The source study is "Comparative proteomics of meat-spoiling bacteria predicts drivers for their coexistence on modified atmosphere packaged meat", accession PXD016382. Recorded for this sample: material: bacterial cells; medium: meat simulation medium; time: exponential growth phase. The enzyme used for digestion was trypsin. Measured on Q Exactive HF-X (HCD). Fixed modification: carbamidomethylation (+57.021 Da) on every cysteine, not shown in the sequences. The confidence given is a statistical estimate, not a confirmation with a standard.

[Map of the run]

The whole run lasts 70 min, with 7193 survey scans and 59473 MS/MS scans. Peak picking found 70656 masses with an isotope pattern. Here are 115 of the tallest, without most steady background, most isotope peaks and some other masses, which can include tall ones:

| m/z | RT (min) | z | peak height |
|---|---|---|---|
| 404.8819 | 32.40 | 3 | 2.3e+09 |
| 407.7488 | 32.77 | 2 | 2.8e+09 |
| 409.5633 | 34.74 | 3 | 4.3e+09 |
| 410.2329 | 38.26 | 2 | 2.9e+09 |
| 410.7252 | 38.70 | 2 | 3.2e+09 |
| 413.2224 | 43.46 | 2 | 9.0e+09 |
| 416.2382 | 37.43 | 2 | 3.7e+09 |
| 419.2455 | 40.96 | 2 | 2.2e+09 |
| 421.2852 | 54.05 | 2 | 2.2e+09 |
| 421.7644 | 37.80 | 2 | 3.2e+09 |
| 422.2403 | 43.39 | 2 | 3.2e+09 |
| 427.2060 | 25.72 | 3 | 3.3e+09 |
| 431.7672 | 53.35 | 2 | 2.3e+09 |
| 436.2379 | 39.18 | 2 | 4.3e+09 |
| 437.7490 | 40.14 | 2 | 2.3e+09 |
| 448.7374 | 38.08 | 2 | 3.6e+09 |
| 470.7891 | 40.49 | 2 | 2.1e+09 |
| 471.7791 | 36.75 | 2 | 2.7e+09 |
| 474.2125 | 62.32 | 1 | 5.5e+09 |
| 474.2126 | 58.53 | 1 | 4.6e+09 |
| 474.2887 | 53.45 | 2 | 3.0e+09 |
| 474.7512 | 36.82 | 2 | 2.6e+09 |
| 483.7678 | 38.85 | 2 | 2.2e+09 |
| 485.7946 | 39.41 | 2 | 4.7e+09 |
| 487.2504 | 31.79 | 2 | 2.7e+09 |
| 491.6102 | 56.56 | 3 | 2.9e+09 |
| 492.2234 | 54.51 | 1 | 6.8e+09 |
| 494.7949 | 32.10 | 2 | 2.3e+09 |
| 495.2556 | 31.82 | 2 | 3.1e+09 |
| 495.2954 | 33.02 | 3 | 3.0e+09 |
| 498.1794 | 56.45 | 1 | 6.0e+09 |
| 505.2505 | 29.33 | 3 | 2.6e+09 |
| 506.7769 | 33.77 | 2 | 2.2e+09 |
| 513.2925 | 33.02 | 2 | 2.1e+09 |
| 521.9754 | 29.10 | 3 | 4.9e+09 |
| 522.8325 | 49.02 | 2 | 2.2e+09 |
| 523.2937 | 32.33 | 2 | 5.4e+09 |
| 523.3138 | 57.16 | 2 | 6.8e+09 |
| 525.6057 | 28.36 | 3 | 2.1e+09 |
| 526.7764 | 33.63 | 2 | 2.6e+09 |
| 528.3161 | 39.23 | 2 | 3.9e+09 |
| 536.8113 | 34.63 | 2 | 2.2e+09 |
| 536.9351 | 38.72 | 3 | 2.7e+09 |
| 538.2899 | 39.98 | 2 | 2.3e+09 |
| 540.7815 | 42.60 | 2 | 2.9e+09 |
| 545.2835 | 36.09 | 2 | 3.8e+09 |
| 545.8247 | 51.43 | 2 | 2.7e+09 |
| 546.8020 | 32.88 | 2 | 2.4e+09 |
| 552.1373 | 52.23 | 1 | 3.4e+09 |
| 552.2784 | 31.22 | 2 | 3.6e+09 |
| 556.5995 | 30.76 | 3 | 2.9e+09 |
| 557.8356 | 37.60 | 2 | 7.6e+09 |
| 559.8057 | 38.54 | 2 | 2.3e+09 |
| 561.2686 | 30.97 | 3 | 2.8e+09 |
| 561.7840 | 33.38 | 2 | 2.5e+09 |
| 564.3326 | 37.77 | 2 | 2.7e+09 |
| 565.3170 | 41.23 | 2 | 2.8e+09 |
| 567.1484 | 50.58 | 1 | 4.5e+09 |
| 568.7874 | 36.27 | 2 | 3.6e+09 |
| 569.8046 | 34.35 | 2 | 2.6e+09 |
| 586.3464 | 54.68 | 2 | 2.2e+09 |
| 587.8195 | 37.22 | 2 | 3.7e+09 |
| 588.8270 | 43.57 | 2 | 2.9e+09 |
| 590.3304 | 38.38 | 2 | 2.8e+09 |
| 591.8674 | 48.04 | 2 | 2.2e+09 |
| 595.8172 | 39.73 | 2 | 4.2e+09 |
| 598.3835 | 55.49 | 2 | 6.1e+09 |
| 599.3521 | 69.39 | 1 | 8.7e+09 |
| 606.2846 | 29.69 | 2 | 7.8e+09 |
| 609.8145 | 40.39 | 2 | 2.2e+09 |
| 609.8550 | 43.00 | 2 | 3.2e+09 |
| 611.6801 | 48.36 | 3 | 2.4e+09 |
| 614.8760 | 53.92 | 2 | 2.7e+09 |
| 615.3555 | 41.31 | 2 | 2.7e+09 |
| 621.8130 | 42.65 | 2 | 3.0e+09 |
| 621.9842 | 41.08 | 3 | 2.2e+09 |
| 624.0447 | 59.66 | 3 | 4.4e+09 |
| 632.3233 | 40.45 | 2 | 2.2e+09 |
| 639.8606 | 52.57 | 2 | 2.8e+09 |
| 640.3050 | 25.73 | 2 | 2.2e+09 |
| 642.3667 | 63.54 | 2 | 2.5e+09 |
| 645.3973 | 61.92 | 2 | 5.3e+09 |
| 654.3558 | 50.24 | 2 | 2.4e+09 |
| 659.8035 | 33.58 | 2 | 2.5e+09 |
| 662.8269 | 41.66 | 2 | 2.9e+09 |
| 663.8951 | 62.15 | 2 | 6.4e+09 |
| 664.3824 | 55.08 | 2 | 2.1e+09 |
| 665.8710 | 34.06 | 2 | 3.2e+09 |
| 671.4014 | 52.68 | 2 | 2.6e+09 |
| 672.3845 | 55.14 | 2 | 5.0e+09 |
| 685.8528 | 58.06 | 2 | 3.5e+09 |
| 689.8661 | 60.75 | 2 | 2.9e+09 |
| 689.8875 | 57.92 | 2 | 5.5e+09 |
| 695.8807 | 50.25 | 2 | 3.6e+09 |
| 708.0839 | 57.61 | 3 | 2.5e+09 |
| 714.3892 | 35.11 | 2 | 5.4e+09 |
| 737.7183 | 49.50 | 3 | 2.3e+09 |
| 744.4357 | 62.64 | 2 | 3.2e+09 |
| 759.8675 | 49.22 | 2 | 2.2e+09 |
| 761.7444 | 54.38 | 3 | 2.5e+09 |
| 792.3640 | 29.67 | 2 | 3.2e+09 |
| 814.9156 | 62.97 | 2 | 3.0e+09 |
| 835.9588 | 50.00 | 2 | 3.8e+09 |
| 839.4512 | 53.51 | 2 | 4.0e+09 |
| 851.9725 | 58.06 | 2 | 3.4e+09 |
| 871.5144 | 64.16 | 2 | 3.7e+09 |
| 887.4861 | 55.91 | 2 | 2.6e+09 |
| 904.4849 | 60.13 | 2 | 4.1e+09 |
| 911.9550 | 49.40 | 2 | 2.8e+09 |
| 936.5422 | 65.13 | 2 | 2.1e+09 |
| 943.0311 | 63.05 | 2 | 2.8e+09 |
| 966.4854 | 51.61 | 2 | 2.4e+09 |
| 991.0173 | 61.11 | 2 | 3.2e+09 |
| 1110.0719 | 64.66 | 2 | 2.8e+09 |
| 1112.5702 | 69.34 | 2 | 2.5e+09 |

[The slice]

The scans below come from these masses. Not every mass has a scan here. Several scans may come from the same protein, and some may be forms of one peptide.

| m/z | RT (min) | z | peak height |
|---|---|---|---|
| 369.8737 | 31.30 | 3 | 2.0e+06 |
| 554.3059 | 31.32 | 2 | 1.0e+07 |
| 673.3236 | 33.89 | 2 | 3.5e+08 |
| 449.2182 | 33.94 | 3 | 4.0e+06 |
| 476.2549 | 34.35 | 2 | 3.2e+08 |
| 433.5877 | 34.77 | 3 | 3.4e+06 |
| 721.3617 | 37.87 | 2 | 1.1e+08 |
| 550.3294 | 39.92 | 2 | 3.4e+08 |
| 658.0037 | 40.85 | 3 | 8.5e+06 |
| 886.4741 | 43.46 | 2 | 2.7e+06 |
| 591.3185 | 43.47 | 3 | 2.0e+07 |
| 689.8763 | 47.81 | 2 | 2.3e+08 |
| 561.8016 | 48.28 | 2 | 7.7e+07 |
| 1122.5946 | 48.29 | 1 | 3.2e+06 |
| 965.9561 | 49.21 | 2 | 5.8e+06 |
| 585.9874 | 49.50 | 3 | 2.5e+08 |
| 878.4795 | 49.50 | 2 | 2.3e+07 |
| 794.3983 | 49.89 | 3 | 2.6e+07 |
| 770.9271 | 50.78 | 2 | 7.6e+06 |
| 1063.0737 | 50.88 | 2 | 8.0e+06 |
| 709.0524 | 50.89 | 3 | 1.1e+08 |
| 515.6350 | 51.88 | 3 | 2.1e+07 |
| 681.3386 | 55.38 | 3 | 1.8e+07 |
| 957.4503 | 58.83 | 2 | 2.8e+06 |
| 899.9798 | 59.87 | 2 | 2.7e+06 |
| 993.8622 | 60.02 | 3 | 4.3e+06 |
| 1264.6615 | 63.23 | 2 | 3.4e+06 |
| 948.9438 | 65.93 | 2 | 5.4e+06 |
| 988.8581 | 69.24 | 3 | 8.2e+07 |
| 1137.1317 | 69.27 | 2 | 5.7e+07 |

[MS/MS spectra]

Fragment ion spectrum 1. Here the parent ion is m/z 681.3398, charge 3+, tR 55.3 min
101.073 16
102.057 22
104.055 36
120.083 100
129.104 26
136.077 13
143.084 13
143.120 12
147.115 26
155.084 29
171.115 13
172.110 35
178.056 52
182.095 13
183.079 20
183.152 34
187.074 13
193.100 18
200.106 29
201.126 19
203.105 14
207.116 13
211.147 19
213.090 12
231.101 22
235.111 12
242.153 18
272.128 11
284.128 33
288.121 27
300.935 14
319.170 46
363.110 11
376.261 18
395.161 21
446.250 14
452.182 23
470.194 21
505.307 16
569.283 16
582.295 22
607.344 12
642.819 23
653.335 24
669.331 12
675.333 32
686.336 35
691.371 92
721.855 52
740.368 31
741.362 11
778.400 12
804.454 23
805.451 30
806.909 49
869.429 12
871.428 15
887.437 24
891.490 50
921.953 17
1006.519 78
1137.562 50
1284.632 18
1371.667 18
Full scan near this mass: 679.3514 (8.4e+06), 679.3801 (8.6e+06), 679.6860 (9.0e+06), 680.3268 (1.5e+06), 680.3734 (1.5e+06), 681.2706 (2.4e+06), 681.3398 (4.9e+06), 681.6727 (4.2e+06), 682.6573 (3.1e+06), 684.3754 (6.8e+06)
Likeliest peptide: QATEGLASFMDSLGEETKK, 99%
Source protein: Phosphoglucomutase (CKN69_00480, A0A7Z8D3Z5)
Annotated peaks: 120.08 -> imm(F), 691.37 -> y6, 1006.52 -> y9, 721.86 -> y13++, 891.49 -> y8, 1137.56 -> y10, 806.91 -> y15++, 104.06 -> imm(M), 172.11 -> a2, 686.34 -> y12++, 284.13 -> b3-NH3, 675.33 -> parent-H2O+++, 740.37 -> b8-H2O, 200.11 -> b2, 288.12 -> internal-TEG, 147.12 -> y1, 129.10 -> y1-H2O, 887.44 -> b9-H2O, 653.34 -> b7-H2O, 804.45 -> y7, 642.82 -> y11++, 582.30 -> b6-H2O, 102.06 -> imm(E), 231.10 -> internal-TE, 470.19 -> b5-NH3, 183.08 -> b2-NH3, 201.13 -> internal-SL, 242.15 -> internal-GLA, 376.26 -> y3, 1371.67 -> y12, 1284.63 -> y11, 921.95 -> y17++, 505.31 -> y4, 569.28 -> y10++, 101.07 -> a1, 871.43 -> y16++, 446.25 -> y8++, 203.11 -> internal-TE-CO, 171.12 -> internal-GL, 207.12 -> internal-SF-CO, 187.07 -> internal-EG, 182.10 -> b2-H2O, 778.40 -> y14++, 235.11 -> internal-SF, 213.09 -> internal-TE-H2O, 143.12 -> internal-GL-CO

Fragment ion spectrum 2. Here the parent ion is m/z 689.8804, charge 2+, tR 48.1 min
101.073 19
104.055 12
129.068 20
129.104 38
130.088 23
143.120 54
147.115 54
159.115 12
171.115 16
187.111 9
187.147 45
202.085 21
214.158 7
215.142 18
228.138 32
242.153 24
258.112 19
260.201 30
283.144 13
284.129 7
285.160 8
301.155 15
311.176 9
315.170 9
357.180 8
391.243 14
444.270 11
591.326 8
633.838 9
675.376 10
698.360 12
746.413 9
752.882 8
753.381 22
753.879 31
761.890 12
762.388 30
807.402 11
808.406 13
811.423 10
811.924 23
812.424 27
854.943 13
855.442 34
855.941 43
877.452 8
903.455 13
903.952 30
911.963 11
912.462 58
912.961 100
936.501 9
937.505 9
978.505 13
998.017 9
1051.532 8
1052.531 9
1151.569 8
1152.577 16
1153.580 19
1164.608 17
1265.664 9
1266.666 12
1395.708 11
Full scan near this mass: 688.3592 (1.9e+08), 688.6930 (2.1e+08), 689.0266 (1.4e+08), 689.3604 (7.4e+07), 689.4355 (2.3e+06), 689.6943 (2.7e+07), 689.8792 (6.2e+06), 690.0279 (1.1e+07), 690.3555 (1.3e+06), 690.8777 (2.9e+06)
Likeliest peptide: TISVTMAGIEGTAK, 90%
Source protein: a variant or close relative of Phosphoglucomutase (CKN69_00480, A0A7Z8D3Z5)
Annotated peaks: 147.12 -> y1, 187.15 -> a2, 129.10 -> y1-H2O, 130.09 -> y1-NH3, 215.14 -> b2, 1164.61 -> y12, 978.51 -> y10, 104.06 -> imm(M), 675.38 -> y7, 746.41 -> y8, 877.45 -> y9
Probably mixed in: AGINSVQELTDKSEAEMIK (3+), giving 129.07 -> b2, 242.15 -> b3, 260.20 -> y2, 391.24 -> y3, 591.33 -> y5, 807.40 -> y7, 1151.57 -> y10

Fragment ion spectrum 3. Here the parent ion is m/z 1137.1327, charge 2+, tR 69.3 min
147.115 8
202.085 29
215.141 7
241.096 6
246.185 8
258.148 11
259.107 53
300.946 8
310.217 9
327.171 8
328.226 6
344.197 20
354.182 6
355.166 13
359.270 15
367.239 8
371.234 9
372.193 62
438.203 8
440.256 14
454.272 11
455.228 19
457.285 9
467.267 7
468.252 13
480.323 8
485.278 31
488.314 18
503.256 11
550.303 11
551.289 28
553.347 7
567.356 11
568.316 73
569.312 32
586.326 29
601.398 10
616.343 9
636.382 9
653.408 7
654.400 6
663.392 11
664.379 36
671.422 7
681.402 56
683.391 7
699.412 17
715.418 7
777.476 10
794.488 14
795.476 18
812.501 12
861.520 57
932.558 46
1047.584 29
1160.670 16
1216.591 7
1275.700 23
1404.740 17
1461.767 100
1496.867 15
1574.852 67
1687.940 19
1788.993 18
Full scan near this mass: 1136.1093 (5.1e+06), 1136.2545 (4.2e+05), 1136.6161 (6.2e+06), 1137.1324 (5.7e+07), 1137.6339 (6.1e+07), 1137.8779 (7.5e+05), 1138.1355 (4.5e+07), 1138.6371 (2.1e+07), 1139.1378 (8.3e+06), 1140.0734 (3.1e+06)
Likeliest peptide: NSGLLTILGEDIDAPYLELVK, 99%
Source protein: Phosphoglucomutase (CKN69_00480, A0A7Z8D3Z5)
Annotated peaks: 1461.77 -> y13, 568.32 -> b6-H2O, 1574.85 -> y14, 372.19 -> b4, 861.52 -> y7, 681.40 -> b7-H2O, 259.11 -> b3, 932.56 -> y8, 485.28 -> b5, 1047.58 -> y9, 586.33 -> b6, 202.09 -> b2, 1275.70 -> y11, 344.20 -> a4, 1687.94 -> y15, 795.48 -> b8-NH3, 1788.99 -> y16, 488.31 -> y4, 1404.74 -> y12, 699.41 -> b7, 1160.67 -> y10, 359.27 -> y3, 794.49 -> b8-H2O, 468.25 -> b5-NH3, 355.17 -> b4-NH3, 812.50 -> b8, 503.26 -> internal-PYLE, 258.15 -> internal-SGL, 601.40 -> y5, 310.22 -> internal-LLT-H2O, 457.29 -> a5, 371.23 -> internal-SGLL, 616.34 -> internal-PYLEL, 147.12 -> y1, 246.19 -> y2, 215.14 -> internal-LT, 671.42 -> a7, 467.27 -> b5-H2O, 354.18 -> b4-H2O, 328.23 -> internal-LLT, 241.10 -> b3-H2O

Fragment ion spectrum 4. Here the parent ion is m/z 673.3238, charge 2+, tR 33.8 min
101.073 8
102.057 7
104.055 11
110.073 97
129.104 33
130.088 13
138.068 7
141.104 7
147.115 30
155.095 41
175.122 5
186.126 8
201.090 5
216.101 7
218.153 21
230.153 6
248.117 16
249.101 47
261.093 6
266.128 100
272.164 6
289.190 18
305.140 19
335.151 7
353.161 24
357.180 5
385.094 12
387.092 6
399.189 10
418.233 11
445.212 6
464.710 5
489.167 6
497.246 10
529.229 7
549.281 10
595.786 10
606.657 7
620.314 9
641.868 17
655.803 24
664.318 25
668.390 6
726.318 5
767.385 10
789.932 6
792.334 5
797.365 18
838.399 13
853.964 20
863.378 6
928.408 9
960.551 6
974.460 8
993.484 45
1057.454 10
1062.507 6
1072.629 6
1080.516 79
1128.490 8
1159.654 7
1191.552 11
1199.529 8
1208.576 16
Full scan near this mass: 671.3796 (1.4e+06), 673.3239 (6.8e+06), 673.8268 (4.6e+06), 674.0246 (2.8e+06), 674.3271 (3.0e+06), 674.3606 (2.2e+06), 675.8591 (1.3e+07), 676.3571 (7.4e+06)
Likeliest peptide: HQSPEFAMEAAK, 99%
Source protein: Phosphoglucomutase (CKN69_00480, A0A7Z8D3Z5)
Annotated peaks: 266.13 -> b2, 110.07 -> imm(H), 1080.52 -> y10, 249.10 -> b2-NH3, 993.48 -> y9, 129.10 -> y1-H2O, 147.12 -> y1, 664.32 -> parent-H2O++, 353.16 -> b3, 218.15 -> y2, 797.37 -> b7, 289.19 -> y3, 248.12 -> b2-H2O, 1208.58 -> y11, 130.09 -> y1-NH3, 1191.55 -> y11-NH3, 104.06 -> imm(M), 418.23 -> y4, 497.25 -> y9++, 1057.45 -> b9, 549.28 -> y5, 595.79 -> y11-H2O++, 399.19 -> b7++, 767.39 -> y7, 620.31 -> y6, 928.41 -> b8, 1128.49 -> b10, 101.07 -> imm(Q), 1199.53 -> b11, 529.23 -> b9++, 335.15 -> b3-H2O, 102.06 -> imm(E), 216.10 -> internal-QS, 272.16 -> y3-NH3, 261.09 -> internal-ME, 1062.51 -> y10-H2O, 445.21 -> internal-PEFA, 464.71 -> b8++, 201.09 -> internal-EA

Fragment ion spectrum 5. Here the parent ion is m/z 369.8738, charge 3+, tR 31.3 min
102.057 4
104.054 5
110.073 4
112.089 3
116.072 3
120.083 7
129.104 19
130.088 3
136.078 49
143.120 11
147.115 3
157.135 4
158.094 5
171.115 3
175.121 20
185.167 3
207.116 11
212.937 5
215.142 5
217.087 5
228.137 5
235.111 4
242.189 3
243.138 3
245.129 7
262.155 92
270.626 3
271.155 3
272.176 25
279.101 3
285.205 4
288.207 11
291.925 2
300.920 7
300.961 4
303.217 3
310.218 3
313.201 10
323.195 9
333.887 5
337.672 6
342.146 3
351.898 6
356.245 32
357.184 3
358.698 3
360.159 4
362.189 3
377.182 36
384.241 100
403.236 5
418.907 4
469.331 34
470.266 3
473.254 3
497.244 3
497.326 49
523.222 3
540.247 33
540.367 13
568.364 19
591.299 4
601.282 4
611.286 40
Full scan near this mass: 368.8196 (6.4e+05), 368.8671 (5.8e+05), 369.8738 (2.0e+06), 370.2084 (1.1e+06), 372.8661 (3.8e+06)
Likeliest peptide: RGVAIAYDSR, 99%
Source protein: Phosphoglucomutase (CKN69_00480, A0A7Z8D3Z5)
Annotated peaks: 384.24 -> b4, 262.16 -> y2, 497.33 -> b5, 136.08 -> imm(Y), 611.29 -> y5, 377.18 -> y3, 469.33 -> a5, 540.25 -> y4, 356.25 -> a4, 175.12 -> y1, 568.36 -> b6, 540.37 -> a6, 143.12 -> internal-VA-CO, 207.12 -> internal-AY-CO, 313.20 -> b3, 245.13 -> y2-NH3, 158.09 -> y1-NH3, 228.14 -> internal-GVA, 285.21 -> a3, 360.16 -> y3-NH3, 235.11 -> internal-AY, 112.09 -> imm(R-NH3), 523.22 -> y4-NH3, 279.10 -> internal-YD, 270.63 -> y4++, 171.12 -> internal-VA

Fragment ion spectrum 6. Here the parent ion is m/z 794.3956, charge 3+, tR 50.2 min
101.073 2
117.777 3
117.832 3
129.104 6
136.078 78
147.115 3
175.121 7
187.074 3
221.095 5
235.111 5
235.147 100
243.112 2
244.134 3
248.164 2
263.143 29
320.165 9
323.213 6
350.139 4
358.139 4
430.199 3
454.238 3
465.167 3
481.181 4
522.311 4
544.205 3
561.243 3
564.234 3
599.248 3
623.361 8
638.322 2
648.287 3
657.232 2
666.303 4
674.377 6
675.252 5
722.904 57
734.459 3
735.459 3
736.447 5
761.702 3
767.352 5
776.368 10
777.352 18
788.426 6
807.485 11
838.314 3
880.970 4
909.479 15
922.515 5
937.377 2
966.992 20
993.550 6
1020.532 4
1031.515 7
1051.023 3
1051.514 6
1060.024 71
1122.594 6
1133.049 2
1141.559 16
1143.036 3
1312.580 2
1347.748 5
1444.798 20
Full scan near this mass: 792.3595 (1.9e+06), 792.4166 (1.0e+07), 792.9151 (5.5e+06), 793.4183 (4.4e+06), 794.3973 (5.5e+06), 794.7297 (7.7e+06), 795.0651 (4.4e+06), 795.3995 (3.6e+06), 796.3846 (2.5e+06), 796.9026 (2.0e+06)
Likeliest peptide: VYGEDGGQMPPKEADALTTFVR, 99%
Source protein: Phosphoglucomutase (CKN69_00480, A0A7Z8D3Z5)
Annotated peaks: 235.15 -> a2, 136.08 -> imm(Y), 1060.02 -> y20++, 722.90 -> y13++, 263.14 -> b2, 1444.80 -> y13, 966.99 -> y18++, 1141.56 -> y21++, 909.48 -> y17++, 807.49 -> y7, 320.17 -> b3, 623.36 -> y5, 175.12 -> y1, 1031.52 -> y19++, 1051.51 -> y20-NH3++, 674.38 -> y12++, 323.21 -> internal-PPK, 1122.59 -> y10, 788.43 -> y14++, 993.55 -> y9, 922.52 -> y8, 736.45 -> y6, 221.10 -> internal-YG, 1347.75 -> y12, 350.14 -> internal-YGE, 522.31 -> y4, 880.97 -> y16++, 358.14 -> internal-DGGQ, 1051.02 -> y20-H2O++, 465.17 -> internal-YGED, 187.07 -> internal-GE, 564.23 -> b5, 638.32 -> internal-PPKEAD, 1133.05 -> y21-NH3++, 243.11 -> internal-GGQ, 937.38 -> b9, 101.07 -> imm(Q)

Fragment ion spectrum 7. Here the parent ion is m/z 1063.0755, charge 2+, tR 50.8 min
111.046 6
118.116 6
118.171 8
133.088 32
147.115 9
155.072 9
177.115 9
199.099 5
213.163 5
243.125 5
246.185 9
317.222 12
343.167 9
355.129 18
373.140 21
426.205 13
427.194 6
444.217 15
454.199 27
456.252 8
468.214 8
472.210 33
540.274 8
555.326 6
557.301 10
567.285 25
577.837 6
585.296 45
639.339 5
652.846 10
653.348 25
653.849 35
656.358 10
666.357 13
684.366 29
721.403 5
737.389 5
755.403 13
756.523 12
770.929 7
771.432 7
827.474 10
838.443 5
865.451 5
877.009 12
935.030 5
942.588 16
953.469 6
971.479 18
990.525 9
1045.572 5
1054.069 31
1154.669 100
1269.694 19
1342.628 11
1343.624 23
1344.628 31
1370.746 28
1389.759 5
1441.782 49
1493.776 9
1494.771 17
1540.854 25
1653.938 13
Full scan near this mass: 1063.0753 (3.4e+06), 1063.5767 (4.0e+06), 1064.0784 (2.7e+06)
Likeliest peptide: EGADVLVATDPDADRLGIAVK, 99%
Source protein: Phosphoglucomutase (CKN69_00480, A0A7Z8D3Z5)
Annotated peaks: 1154.67 -> y11, 1441.78 -> y14, 585.30 -> b6, 472.21 -> b5, 1054.07 -> parent-H2O++, 684.37 -> b7, 1370.75 -> y13, 454.20 -> b5-H2O, 567.29 -> b6-H2O, 1540.85 -> y15, 373.14 -> b4, 1269.69 -> y12, 971.48 -> b10, 355.13 -> b4-H2O, 942.59 -> y9, 444.22 -> a5, 755.40 -> b8, 1653.94 -> y16, 666.36 -> b7-H2O, 877.01 -> y17++, 317.22 -> y3, 756.52 -> y7, 557.30 -> a6, 827.47 -> y16++, 246.19 -> y2, 343.17 -> internal-GADV, 147.12 -> y1, 771.43 -> y15++ isotope, 770.93 -> y15++, 953.47 -> b10-H2O, 577.84 -> y11++, 838.44 -> b9-H2O, 213.16 -> internal-VL, 737.39 -> b8-H2O

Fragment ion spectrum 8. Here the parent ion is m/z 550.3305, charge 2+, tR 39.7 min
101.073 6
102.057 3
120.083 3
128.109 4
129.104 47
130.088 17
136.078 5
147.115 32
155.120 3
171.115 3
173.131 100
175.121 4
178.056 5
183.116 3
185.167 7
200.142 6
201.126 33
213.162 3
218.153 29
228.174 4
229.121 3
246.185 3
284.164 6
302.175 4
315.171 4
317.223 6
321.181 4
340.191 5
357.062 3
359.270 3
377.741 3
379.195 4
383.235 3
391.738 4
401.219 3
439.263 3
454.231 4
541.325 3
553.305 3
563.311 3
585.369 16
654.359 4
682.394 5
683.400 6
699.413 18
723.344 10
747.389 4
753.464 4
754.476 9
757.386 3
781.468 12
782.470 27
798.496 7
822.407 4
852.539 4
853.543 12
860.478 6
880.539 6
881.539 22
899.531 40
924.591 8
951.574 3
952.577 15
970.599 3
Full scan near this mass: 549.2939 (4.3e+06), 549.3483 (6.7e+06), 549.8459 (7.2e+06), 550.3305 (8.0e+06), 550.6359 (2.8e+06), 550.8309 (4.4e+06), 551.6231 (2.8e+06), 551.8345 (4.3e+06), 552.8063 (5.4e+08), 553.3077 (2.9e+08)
Likeliest peptide: TVTVNPELVK, 99%
Source protein: Phosphoglucomutase (CKN69_00480, A0A7Z8D3Z5)
Annotated peaks: 173.13 -> a2, 129.10 -> y1-H2O, 899.53 -> y8, 201.13 -> b2, 147.12 -> y1, 699.41 -> y6, 130.09 -> y1-NH3, 585.37 -> y5, 185.17 -> internal-LV-CO, 284.16 -> b3-H2O, 340.19 -> internal-PEL, 302.18 -> b3, 315.17 -> internal-TVN, 228.17 -> y2-H2O, 183.12 -> b2-H2O, 359.27 -> y3, 213.16 -> internal-LV, 541.33 -> parent-H2O++, 102.06 -> imm(E), 439.26 -> internal-PELV, 246.19 -> y2, 383.24 -> b4-H2O

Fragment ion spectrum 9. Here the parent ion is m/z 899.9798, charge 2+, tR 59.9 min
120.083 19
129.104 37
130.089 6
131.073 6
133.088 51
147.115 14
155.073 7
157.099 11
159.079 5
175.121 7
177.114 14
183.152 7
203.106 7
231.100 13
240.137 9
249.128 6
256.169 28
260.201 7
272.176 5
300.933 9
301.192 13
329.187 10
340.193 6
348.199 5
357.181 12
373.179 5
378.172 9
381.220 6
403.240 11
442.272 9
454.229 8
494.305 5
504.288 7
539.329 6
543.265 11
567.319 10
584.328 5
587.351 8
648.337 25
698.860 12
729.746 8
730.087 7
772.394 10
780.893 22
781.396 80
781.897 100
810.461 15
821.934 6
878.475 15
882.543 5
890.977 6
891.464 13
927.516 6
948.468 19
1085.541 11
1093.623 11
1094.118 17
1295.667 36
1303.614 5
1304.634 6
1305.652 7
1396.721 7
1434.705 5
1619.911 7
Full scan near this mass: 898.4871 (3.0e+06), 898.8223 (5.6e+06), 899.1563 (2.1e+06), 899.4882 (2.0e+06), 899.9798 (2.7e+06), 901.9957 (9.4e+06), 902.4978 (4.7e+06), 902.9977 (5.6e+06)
Likeliest peptide: [+43.0058]-LVFTPLHGTGQMLGER, 35%
Source protein: Phosphoglucomutase (CKN69_00480, A0A7Z8D3Z5), if the peptide is right
Annotated peaks: 129.10 -> a1, 1295.67 -> y12, 256.17 -> b2, 648.34 -> y12++, 948.47 -> y9, 120.08 -> imm(F), 891.46 -> parent-NH3++, 698.86 -> y13++, 403.24 -> b3, 1085.54 -> y10, 543.27 -> y10++, 157.10 -> b1, 772.39 -> y14++, 504.29 -> b4, 175.12 -> y1, 1396.72 -> y13, 821.93 -> y15++, 890.98 -> parent-H2O++

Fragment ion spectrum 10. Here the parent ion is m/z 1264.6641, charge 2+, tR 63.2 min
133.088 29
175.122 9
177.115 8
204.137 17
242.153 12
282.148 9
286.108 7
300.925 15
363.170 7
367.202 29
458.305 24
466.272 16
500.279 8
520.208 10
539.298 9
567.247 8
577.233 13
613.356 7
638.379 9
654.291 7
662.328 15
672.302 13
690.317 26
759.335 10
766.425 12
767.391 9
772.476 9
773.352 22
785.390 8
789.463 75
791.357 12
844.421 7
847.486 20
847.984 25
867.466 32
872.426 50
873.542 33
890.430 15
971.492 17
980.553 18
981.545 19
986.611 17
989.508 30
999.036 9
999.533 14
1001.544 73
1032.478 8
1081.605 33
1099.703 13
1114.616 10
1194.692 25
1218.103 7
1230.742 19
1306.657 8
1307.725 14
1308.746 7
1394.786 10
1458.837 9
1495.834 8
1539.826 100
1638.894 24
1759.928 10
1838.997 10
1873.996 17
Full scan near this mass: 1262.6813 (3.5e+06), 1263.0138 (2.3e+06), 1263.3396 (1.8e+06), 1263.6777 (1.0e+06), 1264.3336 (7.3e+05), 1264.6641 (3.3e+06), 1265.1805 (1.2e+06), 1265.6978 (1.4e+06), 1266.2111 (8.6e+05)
Likeliest peptide: N[+0.9840]AGFEGITVVPEQAIPDPSFPTIK, 90%
Source protein: Phosphoglucomutase (CKN69_00480, A0A7Z8D3Z5)
Annotated peaks: 1539.83 -> y14, 789.46 -> y7, 1001.54 -> y9, 872.43 -> b9-H2O, 989.51 -> b10, 690.32 -> b7, 1638.89 -> y15, 458.31 -> y4, 773.35 -> b8-H2O, 971.49 -> b10-H2O, 890.43 -> b9, 577.23 -> b6, 672.30 -> b7-H2O, 791.36 -> b8, 1114.62 -> y10, 1839.00 -> y17, 520.21 -> b5

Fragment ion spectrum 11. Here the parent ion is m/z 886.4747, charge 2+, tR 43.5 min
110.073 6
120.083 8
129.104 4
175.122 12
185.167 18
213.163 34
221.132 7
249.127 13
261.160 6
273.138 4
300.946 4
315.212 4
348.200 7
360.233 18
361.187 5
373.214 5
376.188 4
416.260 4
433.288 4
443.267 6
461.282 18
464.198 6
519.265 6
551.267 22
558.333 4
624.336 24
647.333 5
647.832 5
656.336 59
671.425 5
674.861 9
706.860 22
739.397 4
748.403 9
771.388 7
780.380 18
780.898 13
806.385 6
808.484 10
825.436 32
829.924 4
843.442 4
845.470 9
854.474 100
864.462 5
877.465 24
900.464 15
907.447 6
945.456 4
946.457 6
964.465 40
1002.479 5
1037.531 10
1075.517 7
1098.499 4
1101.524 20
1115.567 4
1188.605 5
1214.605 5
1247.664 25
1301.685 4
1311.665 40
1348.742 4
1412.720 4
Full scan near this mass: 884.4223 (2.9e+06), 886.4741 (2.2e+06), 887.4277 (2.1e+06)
Likeliest peptide: LVFTPLHGTGQM[+15.9949]LGER, 99%
Source protein: Phosphoglucomutase (CKN69_00480, A0A7Z8D3Z5)
Annotated peaks: 854.47 -> parent-CH4SO++, 656.34 -> y12++, 964.47 -> y9, 1311.67 -> y12, 213.16 -> b2, 1247.66 -> y12-CH4SO, 877.47 -> parent-H2O++, 624.34 -> y12-CH4SO++, 551.27 -> y10++, 706.86 -> y13++, 1101.52 -> y10, 185.17 -> a2, 360.23 -> b3, 461.28 -> b4, 900.46 -> y9-CH4SO, 249.13 -> internal-FT, 175.12 -> y1, 808.48 -> b7, 1037.53 -> y10-CH4SO, 674.86 -> y13-CH4SO++, 120.08 -> imm(F), 221.13 -> internal-FT-CO, 771.39 -> y14-H2O++, 110.07 -> imm(H), 946.46 -> y9-H2O, 907.45 -> y8, 519.27 -> y10-CH4SO++, 443.27 -> b4-H2O, 647.83 -> y12-H2O++ isotope, 1214.61 -> y11, 361.19 -> y3, 647.33 -> y12-H2O++, 671.43 -> b6, 1412.72 -> y13, 433.29 -> a4, 829.92 -> y15++, 843.44 -> y8-CH4SO, 558.33 -> b5

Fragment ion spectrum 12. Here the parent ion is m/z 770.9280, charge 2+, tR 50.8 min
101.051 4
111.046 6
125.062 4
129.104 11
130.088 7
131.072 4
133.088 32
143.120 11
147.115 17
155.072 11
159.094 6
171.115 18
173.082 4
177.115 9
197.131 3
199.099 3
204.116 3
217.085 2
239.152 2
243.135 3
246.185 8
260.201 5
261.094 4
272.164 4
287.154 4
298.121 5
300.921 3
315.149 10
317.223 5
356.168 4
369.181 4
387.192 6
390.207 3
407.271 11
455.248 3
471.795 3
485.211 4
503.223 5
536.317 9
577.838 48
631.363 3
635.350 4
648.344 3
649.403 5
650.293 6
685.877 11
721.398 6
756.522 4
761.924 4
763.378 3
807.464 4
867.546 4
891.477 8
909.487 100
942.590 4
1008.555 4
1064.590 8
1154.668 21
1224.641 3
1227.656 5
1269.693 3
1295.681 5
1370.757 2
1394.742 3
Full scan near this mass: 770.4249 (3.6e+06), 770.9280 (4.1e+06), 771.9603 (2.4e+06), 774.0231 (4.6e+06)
Against scan 7, this peptide measures about 584.29 Da lighter. Recurring here: scan 7's y2, y3, y7, y9, y11, y11++, y12 and y13. Moved by the same mass: that scan's b10 to 387.19 (b4 here).
Likeliest peptide: VATDPDADRLGIAVK, 99%
Source protein: Phosphoglucomutase (CKN69_00480, A0A7Z8D3Z5)
Annotated peaks: 577.84 -> y11++, 1154.67 -> y11, 171.12 -> b2, 147.12 -> y1, 685.88 -> y13++, 143.12 -> a2, 129.10 -> y1-H2O, 246.19 -> y2, 130.09 -> y1-NH3, 721.40 -> y14++, 387.19 -> b4, 1295.68 -> b13, 317.22 -> y3, 761.92 -> parent-H2O++, 272.16 -> b3, 942.59 -> y9, 756.52 -> y7, 635.35 -> y12++, 369.18 -> b4-H2O, 1224.64 -> b12, 648.34 -> b13++, 471.80 -> y9++, 1394.74 -> b14, 1269.69 -> y12, 1370.76 -> y13

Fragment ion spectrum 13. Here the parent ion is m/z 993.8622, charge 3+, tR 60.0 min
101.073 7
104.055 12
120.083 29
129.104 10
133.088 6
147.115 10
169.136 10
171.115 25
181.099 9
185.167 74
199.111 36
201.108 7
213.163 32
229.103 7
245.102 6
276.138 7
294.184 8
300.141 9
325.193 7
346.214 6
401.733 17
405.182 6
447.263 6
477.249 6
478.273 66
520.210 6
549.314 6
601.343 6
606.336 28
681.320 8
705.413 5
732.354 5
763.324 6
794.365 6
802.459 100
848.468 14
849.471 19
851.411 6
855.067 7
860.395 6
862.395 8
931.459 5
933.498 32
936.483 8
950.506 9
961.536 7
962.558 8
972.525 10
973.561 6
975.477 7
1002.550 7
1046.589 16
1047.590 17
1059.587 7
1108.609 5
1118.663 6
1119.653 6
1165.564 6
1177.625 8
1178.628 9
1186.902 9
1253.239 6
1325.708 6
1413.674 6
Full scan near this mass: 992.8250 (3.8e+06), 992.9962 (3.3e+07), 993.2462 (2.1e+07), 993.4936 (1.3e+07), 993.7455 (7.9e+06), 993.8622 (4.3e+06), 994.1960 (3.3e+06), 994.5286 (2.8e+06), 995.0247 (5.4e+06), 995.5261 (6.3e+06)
Likeliest peptide: MPAGNYEVLSGNQIASLM[+15.9949]LHYLLTAQK as its M+1 isotope, 90%
Source protein: Phosphoglucomutase (CKN69_00480, A0A7Z8D3Z5)
Annotated peaks: 478.27 -> y8-H2O++, 104.06 -> imm(M), 147.12 -> y1, 129.10 -> y1-H2O, 950.51 -> y17-NH3++, 300.14 -> b3, 862.40 -> b8, 975.48 -> b9, 229.10 -> b2, 101.07 -> imm(Q), 1002.55 -> y18++, 201.11 -> a2, 447.26 -> y4, 346.21 -> y3, 763.32 -> b7, 973.56 -> y8, 1108.61 -> y20++

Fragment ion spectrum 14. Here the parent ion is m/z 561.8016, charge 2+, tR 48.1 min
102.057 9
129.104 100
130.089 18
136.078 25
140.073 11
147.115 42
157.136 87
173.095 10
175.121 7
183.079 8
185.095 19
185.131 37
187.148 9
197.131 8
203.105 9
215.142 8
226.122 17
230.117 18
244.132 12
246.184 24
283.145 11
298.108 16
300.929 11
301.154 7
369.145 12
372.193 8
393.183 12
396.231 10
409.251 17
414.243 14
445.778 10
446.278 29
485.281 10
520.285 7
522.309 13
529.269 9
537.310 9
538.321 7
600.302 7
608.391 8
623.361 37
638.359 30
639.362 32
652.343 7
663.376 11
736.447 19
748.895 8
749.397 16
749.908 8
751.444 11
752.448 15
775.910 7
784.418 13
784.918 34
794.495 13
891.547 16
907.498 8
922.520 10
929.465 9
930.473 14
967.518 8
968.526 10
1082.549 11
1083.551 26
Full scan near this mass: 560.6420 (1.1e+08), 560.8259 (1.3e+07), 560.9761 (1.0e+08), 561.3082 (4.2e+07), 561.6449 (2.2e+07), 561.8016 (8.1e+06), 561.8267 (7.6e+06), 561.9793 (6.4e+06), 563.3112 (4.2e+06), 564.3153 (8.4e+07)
Compared with scan 6, this peptide measures about 1258.58 Da lighter. Recurring here: scan 6's y1, y4, y5 and y6.
Likeliest peptide: EADALTTFVR, 90%
Source protein: Phosphoglucomutase (CKN69_00480, A0A7Z8D3Z5)
Annotated peaks: 623.36 -> y5, 736.45 -> y6, 298.11 -> b3-H2O, 930.47 -> b9-H2O, 522.31 -> y4, 369.15 -> b4-H2O, 173.10 -> a2, 183.08 -> b2-H2O, 175.12 -> y1

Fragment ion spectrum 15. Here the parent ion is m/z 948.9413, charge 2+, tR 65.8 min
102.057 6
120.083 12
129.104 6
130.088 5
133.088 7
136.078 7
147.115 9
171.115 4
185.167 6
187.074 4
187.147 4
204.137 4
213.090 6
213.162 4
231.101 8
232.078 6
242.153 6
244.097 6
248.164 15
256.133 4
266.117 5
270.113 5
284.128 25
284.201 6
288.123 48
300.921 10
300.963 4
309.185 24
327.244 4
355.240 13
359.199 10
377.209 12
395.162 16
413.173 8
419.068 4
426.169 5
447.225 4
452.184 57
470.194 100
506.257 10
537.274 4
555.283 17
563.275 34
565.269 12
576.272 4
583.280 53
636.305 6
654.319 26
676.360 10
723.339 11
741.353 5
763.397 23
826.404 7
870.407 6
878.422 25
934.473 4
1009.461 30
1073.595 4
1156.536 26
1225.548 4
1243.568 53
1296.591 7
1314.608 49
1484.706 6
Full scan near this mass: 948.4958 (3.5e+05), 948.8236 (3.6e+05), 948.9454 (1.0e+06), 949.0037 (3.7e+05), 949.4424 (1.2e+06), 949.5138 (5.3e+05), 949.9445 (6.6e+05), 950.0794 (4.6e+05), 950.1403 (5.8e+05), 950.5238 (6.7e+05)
Likeliest peptide: [-17.0265]-QATEGLASFMDSLGEETK, 99%
Source protein: Phosphoglucomutase (CKN69_00480, A0A7Z8D3Z5)
Annotated peaks: 470.19 -> b5, 452.18 -> b5-H2O, 1243.57 -> y11, 583.28 -> b6, 1314.61 -> y12, 288.12 -> internal-TEG, 563.28 -> y5, 1009.46 -> y9, 654.32 -> b7, 1156.54 -> y10, 284.13 -> b3, 878.42 -> y8, 763.40 -> y7, 555.28 -> a6, 395.16 -> b4-H2O, 248.16 -> y2, 377.21 -> y3, 565.27 -> b6-H2O, 120.08 -> imm(F), 723.34 -> b8-H2O, 676.36 -> y6, 359.20 -> y3-H2O, 506.26 -> y4, 147.12 -> y1, 413.17 -> b4, 231.10 -> internal-TE, 1296.59 -> y12-H2O, 129.10 -> y1-H2O, 213.09 -> internal-TE-H2O, 1484.71 -> y14, 636.31 -> b7-H2O, 242.15 -> internal-GLA, 870.41 -> b9-H2O, 102.06 -> imm(E), 266.12 -> b3-H2O, 270.11 -> internal-TEG-H2O, 130.09 -> y1-NH3, 741.35 -> b8, 171.12 -> internal-GL, 187.07 -> internal-EG, 1225.55 -> y11-H2O, 256.13 -> a3

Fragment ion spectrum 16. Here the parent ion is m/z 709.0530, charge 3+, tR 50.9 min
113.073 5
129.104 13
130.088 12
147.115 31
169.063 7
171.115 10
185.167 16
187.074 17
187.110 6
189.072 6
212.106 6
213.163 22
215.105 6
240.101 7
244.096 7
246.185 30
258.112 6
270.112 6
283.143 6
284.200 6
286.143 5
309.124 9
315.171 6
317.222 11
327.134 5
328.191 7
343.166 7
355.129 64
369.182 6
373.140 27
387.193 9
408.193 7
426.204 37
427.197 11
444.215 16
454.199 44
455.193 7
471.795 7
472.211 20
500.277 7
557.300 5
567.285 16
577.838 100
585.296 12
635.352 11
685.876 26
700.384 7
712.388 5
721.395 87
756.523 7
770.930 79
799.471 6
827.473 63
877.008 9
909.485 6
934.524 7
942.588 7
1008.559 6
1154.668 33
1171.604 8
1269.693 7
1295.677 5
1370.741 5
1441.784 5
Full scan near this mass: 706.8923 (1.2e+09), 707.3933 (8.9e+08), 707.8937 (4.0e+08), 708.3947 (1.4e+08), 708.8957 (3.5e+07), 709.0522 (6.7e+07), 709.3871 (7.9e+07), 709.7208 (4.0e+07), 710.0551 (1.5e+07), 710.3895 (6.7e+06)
The same neutral mass as scan 7, at another charge and at about the same time. The peaks in common include that scan's y11, y11++, y12, y13, y14, y15++, y16++ and y17++.
Likeliest peptide: EGADVLVATDPDADRLGIAVK, 99%
Source protein: Phosphoglucomutase (CKN69_00480, A0A7Z8D3Z5)
Annotated peaks: 577.84 -> y11++, 721.40 -> y14++, 770.93 -> y15++, 355.13 -> b4-H2O, 827.47 -> y16++, 454.20 -> b5-H2O, 1154.67 -> y11, 147.12 -> y1, 246.19 -> y2, 373.14 -> b4, 685.88 -> y13++, 213.16 -> internal-VL, 472.21 -> b5, 187.07 -> b2, 185.17 -> internal-VL-CO, 567.29 -> b6-H2O, 444.22 -> a5, 129.10 -> y1-H2O, 585.30 -> b6, 130.09 -> y1-NH3, 635.35 -> y12++, 317.22 -> y3, 171.12 -> internal-VA, 387.19 -> internal-VATD, 877.01 -> y17++, 328.19 -> internal-DVL, 240.10 -> b3-H2O, 934.52 -> y18++, 343.17 -> internal-GADV, 471.80 -> y9++, 942.59 -> y9, 244.10 -> internal-GAD, 756.52 -> y7, 1269.69 -> y12, 169.06 -> b2-H2O, 258.11 -> b3, 187.11 -> internal-DV-CO, 284.20 -> internal-LVA, 215.11 -> internal-DV, 557.30 -> a6, 1370.74 -> y13, 712.39 -> y14-H2O++, 286.14 -> internal-ADV, 1441.78 -> y14

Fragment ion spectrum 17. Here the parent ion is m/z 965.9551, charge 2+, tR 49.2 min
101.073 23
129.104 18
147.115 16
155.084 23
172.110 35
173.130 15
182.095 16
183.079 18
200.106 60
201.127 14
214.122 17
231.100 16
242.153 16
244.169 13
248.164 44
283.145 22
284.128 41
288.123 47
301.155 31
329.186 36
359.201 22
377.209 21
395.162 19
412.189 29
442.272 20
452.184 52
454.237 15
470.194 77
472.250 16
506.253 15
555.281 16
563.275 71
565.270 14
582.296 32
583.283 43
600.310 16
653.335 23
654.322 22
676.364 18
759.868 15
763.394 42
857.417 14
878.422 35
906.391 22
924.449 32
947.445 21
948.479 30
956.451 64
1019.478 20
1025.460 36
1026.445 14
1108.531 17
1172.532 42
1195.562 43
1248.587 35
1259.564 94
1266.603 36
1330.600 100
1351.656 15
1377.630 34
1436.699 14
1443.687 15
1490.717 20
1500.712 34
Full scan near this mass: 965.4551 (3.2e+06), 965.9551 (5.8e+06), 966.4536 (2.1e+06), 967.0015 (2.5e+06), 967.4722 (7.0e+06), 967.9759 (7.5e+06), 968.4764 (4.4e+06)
Likeliest peptide: QATEGLASFM[+15.9949]DSLGEETK as its M+1 isotope, 99%
Source protein: Phosphoglucomutase (CKN69_00480, A0A7Z8D3Z5)
Annotated peaks: 1330.60 -> y12, 1259.56 -> y11, 470.19 -> b5-NH3, 563.28 -> y5, 956.45 -> parent-H2O++, 200.11 -> b2, 288.12 -> internal-TEG, 248.16 -> y2, 1195.56 -> y11-CH4SO, 583.28 -> b6-NH3, 763.39 -> y7, 1172.53 -> y10, 284.13 -> b3-NH3, 329.19 -> internal-GLAS, 1025.46 -> y9, 1266.60 -> y12-CH4SO, 878.42 -> y8, 172.11 -> a2, 1500.71 -> y14, 582.30 -> b6-H2O, 301.16 -> b3, 412.19 -> b4-H2O, 653.34 -> b7-H2O, 101.07 -> a1, 283.15 -> b3-H2O, 654.32 -> b7-NH3, 359.20 -> y3-H2O, 377.21 -> y3, 183.08 -> b2-NH3, 676.36 -> y6, 129.10 -> y1-H2O, 1108.53 -> y10-CH4SO, 147.12 -> y1, 231.10 -> internal-TE, 182.10 -> b2-H2O, 242.15 -> internal-GLA, 600.31 -> b6, 506.25 -> y4, 1443.69 -> y13, 173.13 -> internal-SL-CO, 201.13 -> internal-SL

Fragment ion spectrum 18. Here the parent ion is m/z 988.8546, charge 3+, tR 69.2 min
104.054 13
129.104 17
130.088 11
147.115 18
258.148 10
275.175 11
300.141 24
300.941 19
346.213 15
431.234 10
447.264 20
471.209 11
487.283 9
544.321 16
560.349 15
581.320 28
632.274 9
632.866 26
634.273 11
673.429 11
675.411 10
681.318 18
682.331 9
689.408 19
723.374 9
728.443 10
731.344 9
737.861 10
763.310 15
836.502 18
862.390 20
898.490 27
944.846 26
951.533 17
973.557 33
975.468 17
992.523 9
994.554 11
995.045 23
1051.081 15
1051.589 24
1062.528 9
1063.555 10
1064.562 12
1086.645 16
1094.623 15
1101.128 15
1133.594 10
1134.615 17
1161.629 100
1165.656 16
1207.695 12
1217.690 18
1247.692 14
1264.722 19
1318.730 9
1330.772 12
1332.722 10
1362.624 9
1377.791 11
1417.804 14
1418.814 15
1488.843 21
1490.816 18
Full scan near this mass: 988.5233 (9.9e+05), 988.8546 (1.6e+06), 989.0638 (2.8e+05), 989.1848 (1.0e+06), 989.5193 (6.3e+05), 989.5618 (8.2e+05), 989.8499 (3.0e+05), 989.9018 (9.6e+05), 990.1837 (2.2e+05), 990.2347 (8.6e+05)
Likeliest peptide: MPAGNYEVLSGN[+0.9840]QIASLMLHYLLTAQK as its M+1 isotope, 65% or MPAGNYEVLSGNQ[+0.9840]IASLMLHYLLTAQK as its M+1 isotope, 20%
Source protein: Phosphoglucomutase (CKN69_00480, A0A7Z8D3Z5)
Annotated peaks (top candidate): 973.56 -> y8, 1051.59 -> y19++, 300.14 -> b3, 995.05 -> y18++, 1488.84 -> y13, 862.39 -> b8, 447.26 -> y4, 836.50 -> y7, 1217.69 -> y10, 147.12 -> y1, 129.10 -> y1-H2O, 975.47 -> b9, 951.53 -> y17++, 1086.65 -> y9, 1165.66 -> y21++, 1418.81 -> y12 isotope, 1101.13 -> y20++, 560.35 -> y5, 763.31 -> b7, 346.21 -> y3, 1417.80 -> y12, 104.05 -> imm(M), 1330.77 -> y11, 634.27 -> b6, 673.43 -> y6, 275.18 -> y2, 471.21 -> b5, 130.09 -> y1-NH3, 258.15 -> y2-NH3, 1332.72 -> y24++, 487.28 -> y8++, 1362.62 -> b13, 632.27 -> internal-PAGNYE

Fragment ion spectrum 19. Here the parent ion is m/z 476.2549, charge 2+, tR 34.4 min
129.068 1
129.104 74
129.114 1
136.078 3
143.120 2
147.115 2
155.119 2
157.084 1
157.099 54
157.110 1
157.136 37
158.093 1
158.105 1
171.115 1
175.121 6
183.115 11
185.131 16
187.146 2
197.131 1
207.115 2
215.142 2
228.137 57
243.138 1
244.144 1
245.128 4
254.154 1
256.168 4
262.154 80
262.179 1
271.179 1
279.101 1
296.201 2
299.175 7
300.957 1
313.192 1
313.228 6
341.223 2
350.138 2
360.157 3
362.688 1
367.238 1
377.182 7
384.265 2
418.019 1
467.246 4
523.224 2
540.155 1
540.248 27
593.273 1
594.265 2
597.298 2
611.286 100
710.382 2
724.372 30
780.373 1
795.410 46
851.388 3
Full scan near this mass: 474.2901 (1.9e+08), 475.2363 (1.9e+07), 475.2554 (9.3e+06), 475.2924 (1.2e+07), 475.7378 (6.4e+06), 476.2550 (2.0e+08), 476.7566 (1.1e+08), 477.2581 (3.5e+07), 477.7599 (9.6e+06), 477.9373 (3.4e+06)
Against scan 5, this peptide measures about 156.10 Da lighter. Recurring here: scan 5's y1, y2, y3, y4 and y5. Shifted by that mass: scan 5's b3 to 157.10 (b2 here), b4 to 228.14 (b3 here), b5 to 341.22 (b4 here).
Likeliest peptide: GVAIAYDSR, 99%
Source protein: Phosphoglucomutase (CKN69_00480, A0A7Z8D3Z5)
Annotated peaks: 611.29 -> y5, 262.15 -> y2, 129.10 -> a2, 228.14 -> b3, 157.10 -> b2, 795.41 -> y7, 157.14 -> internal-AI-CO, 724.37 -> y6, 540.25 -> y4, 185.13 -> internal-AI, 377.18 -> y3, 313.23 -> a4, 175.12 -> y1, 245.13 -> y2-NH3, 467.25 -> parent-H2O++, 256.17 -> internal-AIA, 360.16 -> y3-NH3, 136.08 -> imm(Y), 341.22 -> b4, 523.22 -> y4-NH3, 594.27 -> y5-NH3, 143.12 -> internal-VA-CO, 350.14 -> internal-AYD, 171.12 -> internal-VA, 129.11 -> imm(R), 244.14 -> y2-H2O, 158.09 -> y1-NH3, 593.27 -> y5-H2O, 279.10 -> internal-YD, 157.11 -> y1-H2O, 362.69 -> y6++

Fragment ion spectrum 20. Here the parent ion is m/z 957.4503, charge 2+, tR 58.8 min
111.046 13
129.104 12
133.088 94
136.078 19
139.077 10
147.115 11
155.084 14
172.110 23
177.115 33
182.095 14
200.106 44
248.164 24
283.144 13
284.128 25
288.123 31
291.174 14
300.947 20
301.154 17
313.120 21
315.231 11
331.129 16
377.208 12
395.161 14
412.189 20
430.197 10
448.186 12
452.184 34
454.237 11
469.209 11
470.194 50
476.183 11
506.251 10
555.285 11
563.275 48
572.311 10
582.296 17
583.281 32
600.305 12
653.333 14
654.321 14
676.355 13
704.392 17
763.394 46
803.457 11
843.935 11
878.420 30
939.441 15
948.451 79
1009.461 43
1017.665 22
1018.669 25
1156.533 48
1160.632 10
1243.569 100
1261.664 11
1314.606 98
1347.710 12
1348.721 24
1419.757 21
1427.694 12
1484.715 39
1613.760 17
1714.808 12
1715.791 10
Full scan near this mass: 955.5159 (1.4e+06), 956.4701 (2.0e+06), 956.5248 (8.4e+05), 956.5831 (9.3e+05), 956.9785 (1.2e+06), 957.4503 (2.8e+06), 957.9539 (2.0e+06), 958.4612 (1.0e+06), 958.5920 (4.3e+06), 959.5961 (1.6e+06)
Compared with scan 15, the neutral mass is about 17.02 Da heavier. Recurring here: scan 15's y6, y7, y8, y9, y10, y11, y12 and y14. Moved by the same mass: scan 15's b3 to 301.15, b4 to 430.20, b6 to 600.31.
Likeliest peptide: QATEGLASFMDSLGEETK, 90%
Source protein: Phosphoglucomutase (CKN69_00480, A0A7Z8D3Z5)
Annotated peaks: 1243.57 -> y11, 1314.61 -> y12, 948.45 -> parent-H2O++, 470.19 -> b5-NH3, 1156.53 -> y10, 563.28 -> y5, 763.39 -> y7, 200.11 -> b2, 1009.46 -> y9, 1484.72 -> y14, 583.28 -> b6-NH3, 288.12 -> internal-TEG, 878.42 -> y8, 284.13 -> b3-NH3, 248.16 -> y2, 172.11 -> a2, 412.19 -> b4-H2O, 582.30 -> b6-H2O, 301.15 -> b3, 1613.76 -> y15, 182.10 -> b2-H2O, 654.32 -> b7-NH3, 653.33 -> b7-H2O, 676.36 -> y6, 283.14 -> b3-H2O, 1714.81 -> y16, 1427.69 -> y13, 600.31 -> b6, 377.21 -> y3, 129.10 -> y1-H2O, 469.21 -> b5-H2O, 147.12 -> y1, 572.31 -> a6, 506.25 -> y4, 430.20 -> b4
Probably mixed in: ESNYASTDQLVSDLLEK (2+), giving 331.13 -> b3, 704.39 -> y6, 803.46 -> y7, 1347.71 -> y12

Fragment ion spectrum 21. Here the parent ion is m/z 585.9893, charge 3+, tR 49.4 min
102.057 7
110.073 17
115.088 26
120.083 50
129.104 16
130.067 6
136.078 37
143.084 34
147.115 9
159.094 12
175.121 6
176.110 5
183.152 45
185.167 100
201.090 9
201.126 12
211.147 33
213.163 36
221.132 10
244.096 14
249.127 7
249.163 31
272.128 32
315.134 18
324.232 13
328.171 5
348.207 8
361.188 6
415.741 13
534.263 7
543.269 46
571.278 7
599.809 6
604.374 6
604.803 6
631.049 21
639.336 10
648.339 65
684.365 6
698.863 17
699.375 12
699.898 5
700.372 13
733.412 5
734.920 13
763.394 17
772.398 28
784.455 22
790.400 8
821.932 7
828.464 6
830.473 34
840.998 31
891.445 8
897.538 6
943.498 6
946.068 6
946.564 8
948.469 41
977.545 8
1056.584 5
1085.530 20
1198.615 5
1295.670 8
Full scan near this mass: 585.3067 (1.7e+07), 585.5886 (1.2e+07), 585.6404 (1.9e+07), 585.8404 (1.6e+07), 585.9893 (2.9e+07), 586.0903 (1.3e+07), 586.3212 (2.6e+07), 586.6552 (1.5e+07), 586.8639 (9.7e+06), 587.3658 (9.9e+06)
Against scan 11, this peptide measures about 15.99 Da lighter. Shared peaks include scan 11's b2, y1 and y3. Moved by the same mass, divided by the ion's charge: scan 11's y8 to 891.45, y9 to 948.47, y10 to 1085.53, y10++ to 543.27, y11 to 1198.62.
Likeliest peptide: LVFTPLHGTGQMLGER, 99%
Source protein: Phosphoglucomutase (CKN69_00480, A0A7Z8D3Z5)
Annotated peaks: 185.17 -> a2, 648.34 -> y12++, 120.08 -> imm(F), 543.27 -> y10++, 183.15 -> internal-PL-CO, 948.47 -> y9, 213.16 -> b2, 211.15 -> internal-PL, 772.40 -> y14++, 1085.53 -> y10, 110.07 -> imm(H), 763.39 -> y14-H2O++, 698.86 -> y13++, 639.34 -> y12-H2O++, 221.13 -> internal-FT-CO, 1295.67 -> y12, 891.45 -> y8, 790.40 -> y7, 348.21 -> internal-PLH, 102.06 -> imm(E), 821.93 -> y15++, 249.13 -> internal-FT, 534.26 -> y10-H2O++, 175.12 -> y1, 361.19 -> y3, 599.81 -> y11++, 1198.62 -> y11

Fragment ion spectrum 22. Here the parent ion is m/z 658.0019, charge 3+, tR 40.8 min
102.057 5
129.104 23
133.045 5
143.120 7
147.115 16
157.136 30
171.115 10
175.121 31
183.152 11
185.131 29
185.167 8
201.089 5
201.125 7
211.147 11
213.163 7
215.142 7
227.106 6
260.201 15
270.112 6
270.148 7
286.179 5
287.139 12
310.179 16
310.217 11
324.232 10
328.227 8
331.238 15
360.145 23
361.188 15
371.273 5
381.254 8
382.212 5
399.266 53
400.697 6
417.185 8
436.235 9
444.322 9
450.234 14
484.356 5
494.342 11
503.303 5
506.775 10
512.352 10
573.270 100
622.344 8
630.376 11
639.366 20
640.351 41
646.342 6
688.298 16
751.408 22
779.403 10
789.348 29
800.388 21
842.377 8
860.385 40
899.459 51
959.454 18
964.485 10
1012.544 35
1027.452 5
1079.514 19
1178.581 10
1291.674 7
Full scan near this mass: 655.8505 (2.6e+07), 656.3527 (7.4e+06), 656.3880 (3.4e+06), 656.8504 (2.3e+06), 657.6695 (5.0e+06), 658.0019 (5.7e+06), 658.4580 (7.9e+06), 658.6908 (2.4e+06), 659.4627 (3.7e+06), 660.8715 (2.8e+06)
Likeliest peptide: LGEKEGADVLVATDPDADR as its M+1 isotope, 99%
Source protein: Phosphoglucomutase (CKN69_00480, A0A7Z8D3Z5)
Annotated peaks: 573.27 -> y5, 899.46 -> b9, 860.39 -> y8, 1012.54 -> b10, 175.12 -> y1, 789.35 -> y7, 800.39 -> b8, 959.45 -> y9, 688.30 -> y6, 361.19 -> y3, 450.23 -> b9++, 287.14 -> y5++, 171.12 -> b2, 506.78 -> b10++, 185.17 -> internal-VL-CO, 842.38 -> y8-H2O, 213.16 -> internal-VL, 270.15 -> b5-H2O++, 143.12 -> a2, 400.70 -> b8++, 102.06 -> imm(E)

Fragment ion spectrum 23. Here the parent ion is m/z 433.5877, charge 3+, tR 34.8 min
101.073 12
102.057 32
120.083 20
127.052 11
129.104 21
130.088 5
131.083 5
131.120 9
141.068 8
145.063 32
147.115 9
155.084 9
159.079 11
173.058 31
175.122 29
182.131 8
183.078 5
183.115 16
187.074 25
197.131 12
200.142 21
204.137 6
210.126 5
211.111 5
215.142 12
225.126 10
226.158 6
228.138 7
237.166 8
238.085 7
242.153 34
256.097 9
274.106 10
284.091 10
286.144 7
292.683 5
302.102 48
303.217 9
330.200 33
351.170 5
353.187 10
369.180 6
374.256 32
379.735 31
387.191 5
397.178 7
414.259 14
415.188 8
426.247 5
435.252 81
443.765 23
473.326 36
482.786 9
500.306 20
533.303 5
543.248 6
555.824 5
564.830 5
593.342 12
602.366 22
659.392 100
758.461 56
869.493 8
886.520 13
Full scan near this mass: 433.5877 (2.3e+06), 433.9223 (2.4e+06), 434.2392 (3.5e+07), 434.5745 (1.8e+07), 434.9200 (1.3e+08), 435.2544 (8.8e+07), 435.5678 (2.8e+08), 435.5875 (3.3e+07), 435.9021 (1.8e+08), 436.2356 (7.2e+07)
Likeliest peptide: no confident match

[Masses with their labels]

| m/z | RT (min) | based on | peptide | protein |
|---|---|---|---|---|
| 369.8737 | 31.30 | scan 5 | RGVAIAYDSR | Phosphoglucomutase (A0A7Z8D3Z5) |
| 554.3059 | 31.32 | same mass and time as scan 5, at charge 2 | RGVAIAYDSR | Phosphoglucomutase (A0A7Z8D3Z5) |
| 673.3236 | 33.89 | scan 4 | HQSPEFAMEAAK | Phosphoglucomutase (A0A7Z8D3Z5) |
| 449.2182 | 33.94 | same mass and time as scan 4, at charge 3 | HQSPEFAMEAAK | Phosphoglucomutase (A0A7Z8D3Z5) |
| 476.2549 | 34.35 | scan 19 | GVAIAYDSR | Phosphoglucomutase (A0A7Z8D3Z5) |
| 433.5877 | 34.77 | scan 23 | unlabelled | - |
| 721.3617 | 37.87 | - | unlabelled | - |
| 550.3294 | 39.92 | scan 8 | TVTVNPELVK | Phosphoglucomutase (A0A7Z8D3Z5) |
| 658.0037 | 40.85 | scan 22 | LGEKEGADVLVATDPDADR as its M+1 isotope | Phosphoglucomutase (A0A7Z8D3Z5) |
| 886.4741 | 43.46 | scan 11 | LVFTPLHGTGQM[+15.9949]LGER | Phosphoglucomutase (A0A7Z8D3Z5) |
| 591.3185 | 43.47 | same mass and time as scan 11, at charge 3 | LVFTPLHGTGQM[+15.9949]LGER | Phosphoglucomutase (A0A7Z8D3Z5) |
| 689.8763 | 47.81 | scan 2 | TISVTMAGIEGTAK | a variant or close relative of Phosphoglucomutase (A0A7Z8D3Z5) |
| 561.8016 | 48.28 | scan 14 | EADALTTFVR | Phosphoglucomutase (A0A7Z8D3Z5) |
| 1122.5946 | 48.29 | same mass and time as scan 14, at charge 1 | EADALTTFVR | Phosphoglucomutase (A0A7Z8D3Z5) |
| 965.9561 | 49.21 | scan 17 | QATEGLASFM[+15.9949]DSLGEETK as its M+1 isotope | Phosphoglucomutase (A0A7Z8D3Z5) |
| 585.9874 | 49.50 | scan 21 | LVFTPLHGTGQMLGER | Phosphoglucomutase (A0A7Z8D3Z5) |
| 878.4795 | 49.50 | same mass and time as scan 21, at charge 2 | LVFTPLHGTGQMLGER | Phosphoglucomutase (A0A7Z8D3Z5) |
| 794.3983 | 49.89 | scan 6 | VYGEDGGQMPPKEADALTTFVR | Phosphoglucomutase (A0A7Z8D3Z5) |
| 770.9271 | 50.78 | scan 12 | VATDPDADRLGIAVK | Phosphoglucomutase (A0A7Z8D3Z5) |
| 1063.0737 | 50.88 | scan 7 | EGADVLVATDPDADRLGIAVK | Phosphoglucomutase (A0A7Z8D3Z5) |
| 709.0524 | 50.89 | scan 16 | EGADVLVATDPDADRLGIAVK | Phosphoglucomutase (A0A7Z8D3Z5) |
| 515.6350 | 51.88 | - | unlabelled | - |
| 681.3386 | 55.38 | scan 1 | QATEGLASFMDSLGEETKK | Phosphoglucomutase (A0A7Z8D3Z5) |
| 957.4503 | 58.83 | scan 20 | QATEGLASFMDSLGEETK | Phosphoglucomutase (A0A7Z8D3Z5) |
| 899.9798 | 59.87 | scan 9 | [+43.0058]-LVFTPLHGTGQMLGER (only a guess) | Phosphoglucomutase (A0A7Z8D3Z5), if the peptide is right |
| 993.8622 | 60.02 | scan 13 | MPAGNYEVLSGNQIASLM[+15.9949]LHYLLTAQK as its M+1 isotope | Phosphoglucomutase (A0A7Z8D3Z5) |
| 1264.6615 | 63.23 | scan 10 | N[+0.9840]AGFEGITVVPEQAIPDPSFPTIK | Phosphoglucomutase (A0A7Z8D3Z5) |
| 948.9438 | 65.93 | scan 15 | [-17.0265]-QATEGLASFMDSLGEETK | Phosphoglucomutase (A0A7Z8D3Z5) |
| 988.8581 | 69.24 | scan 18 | MPAGNYEVLSGN[+0.9840]QIASLMLHYLLTAQK as its M+1 isotope (uncertain) | Phosphoglucomutase (A0A7Z8D3Z5) |
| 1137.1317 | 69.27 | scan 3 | NSGLLTILGEDIDAPYLELVK | Phosphoglucomutase (A0A7Z8D3Z5) |

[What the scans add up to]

- Scans 1, 2, 3, 4, 5, 6, 7, 8, 10, 11, 12, 13, 14, 15, 16, 17, 18, 19, 20, 21 and 22: 16 peptides of Phosphoglucomutase (CKN69_00480, A0A7Z8D3Z5) or of its close relatives. Scan 9 may belong here too.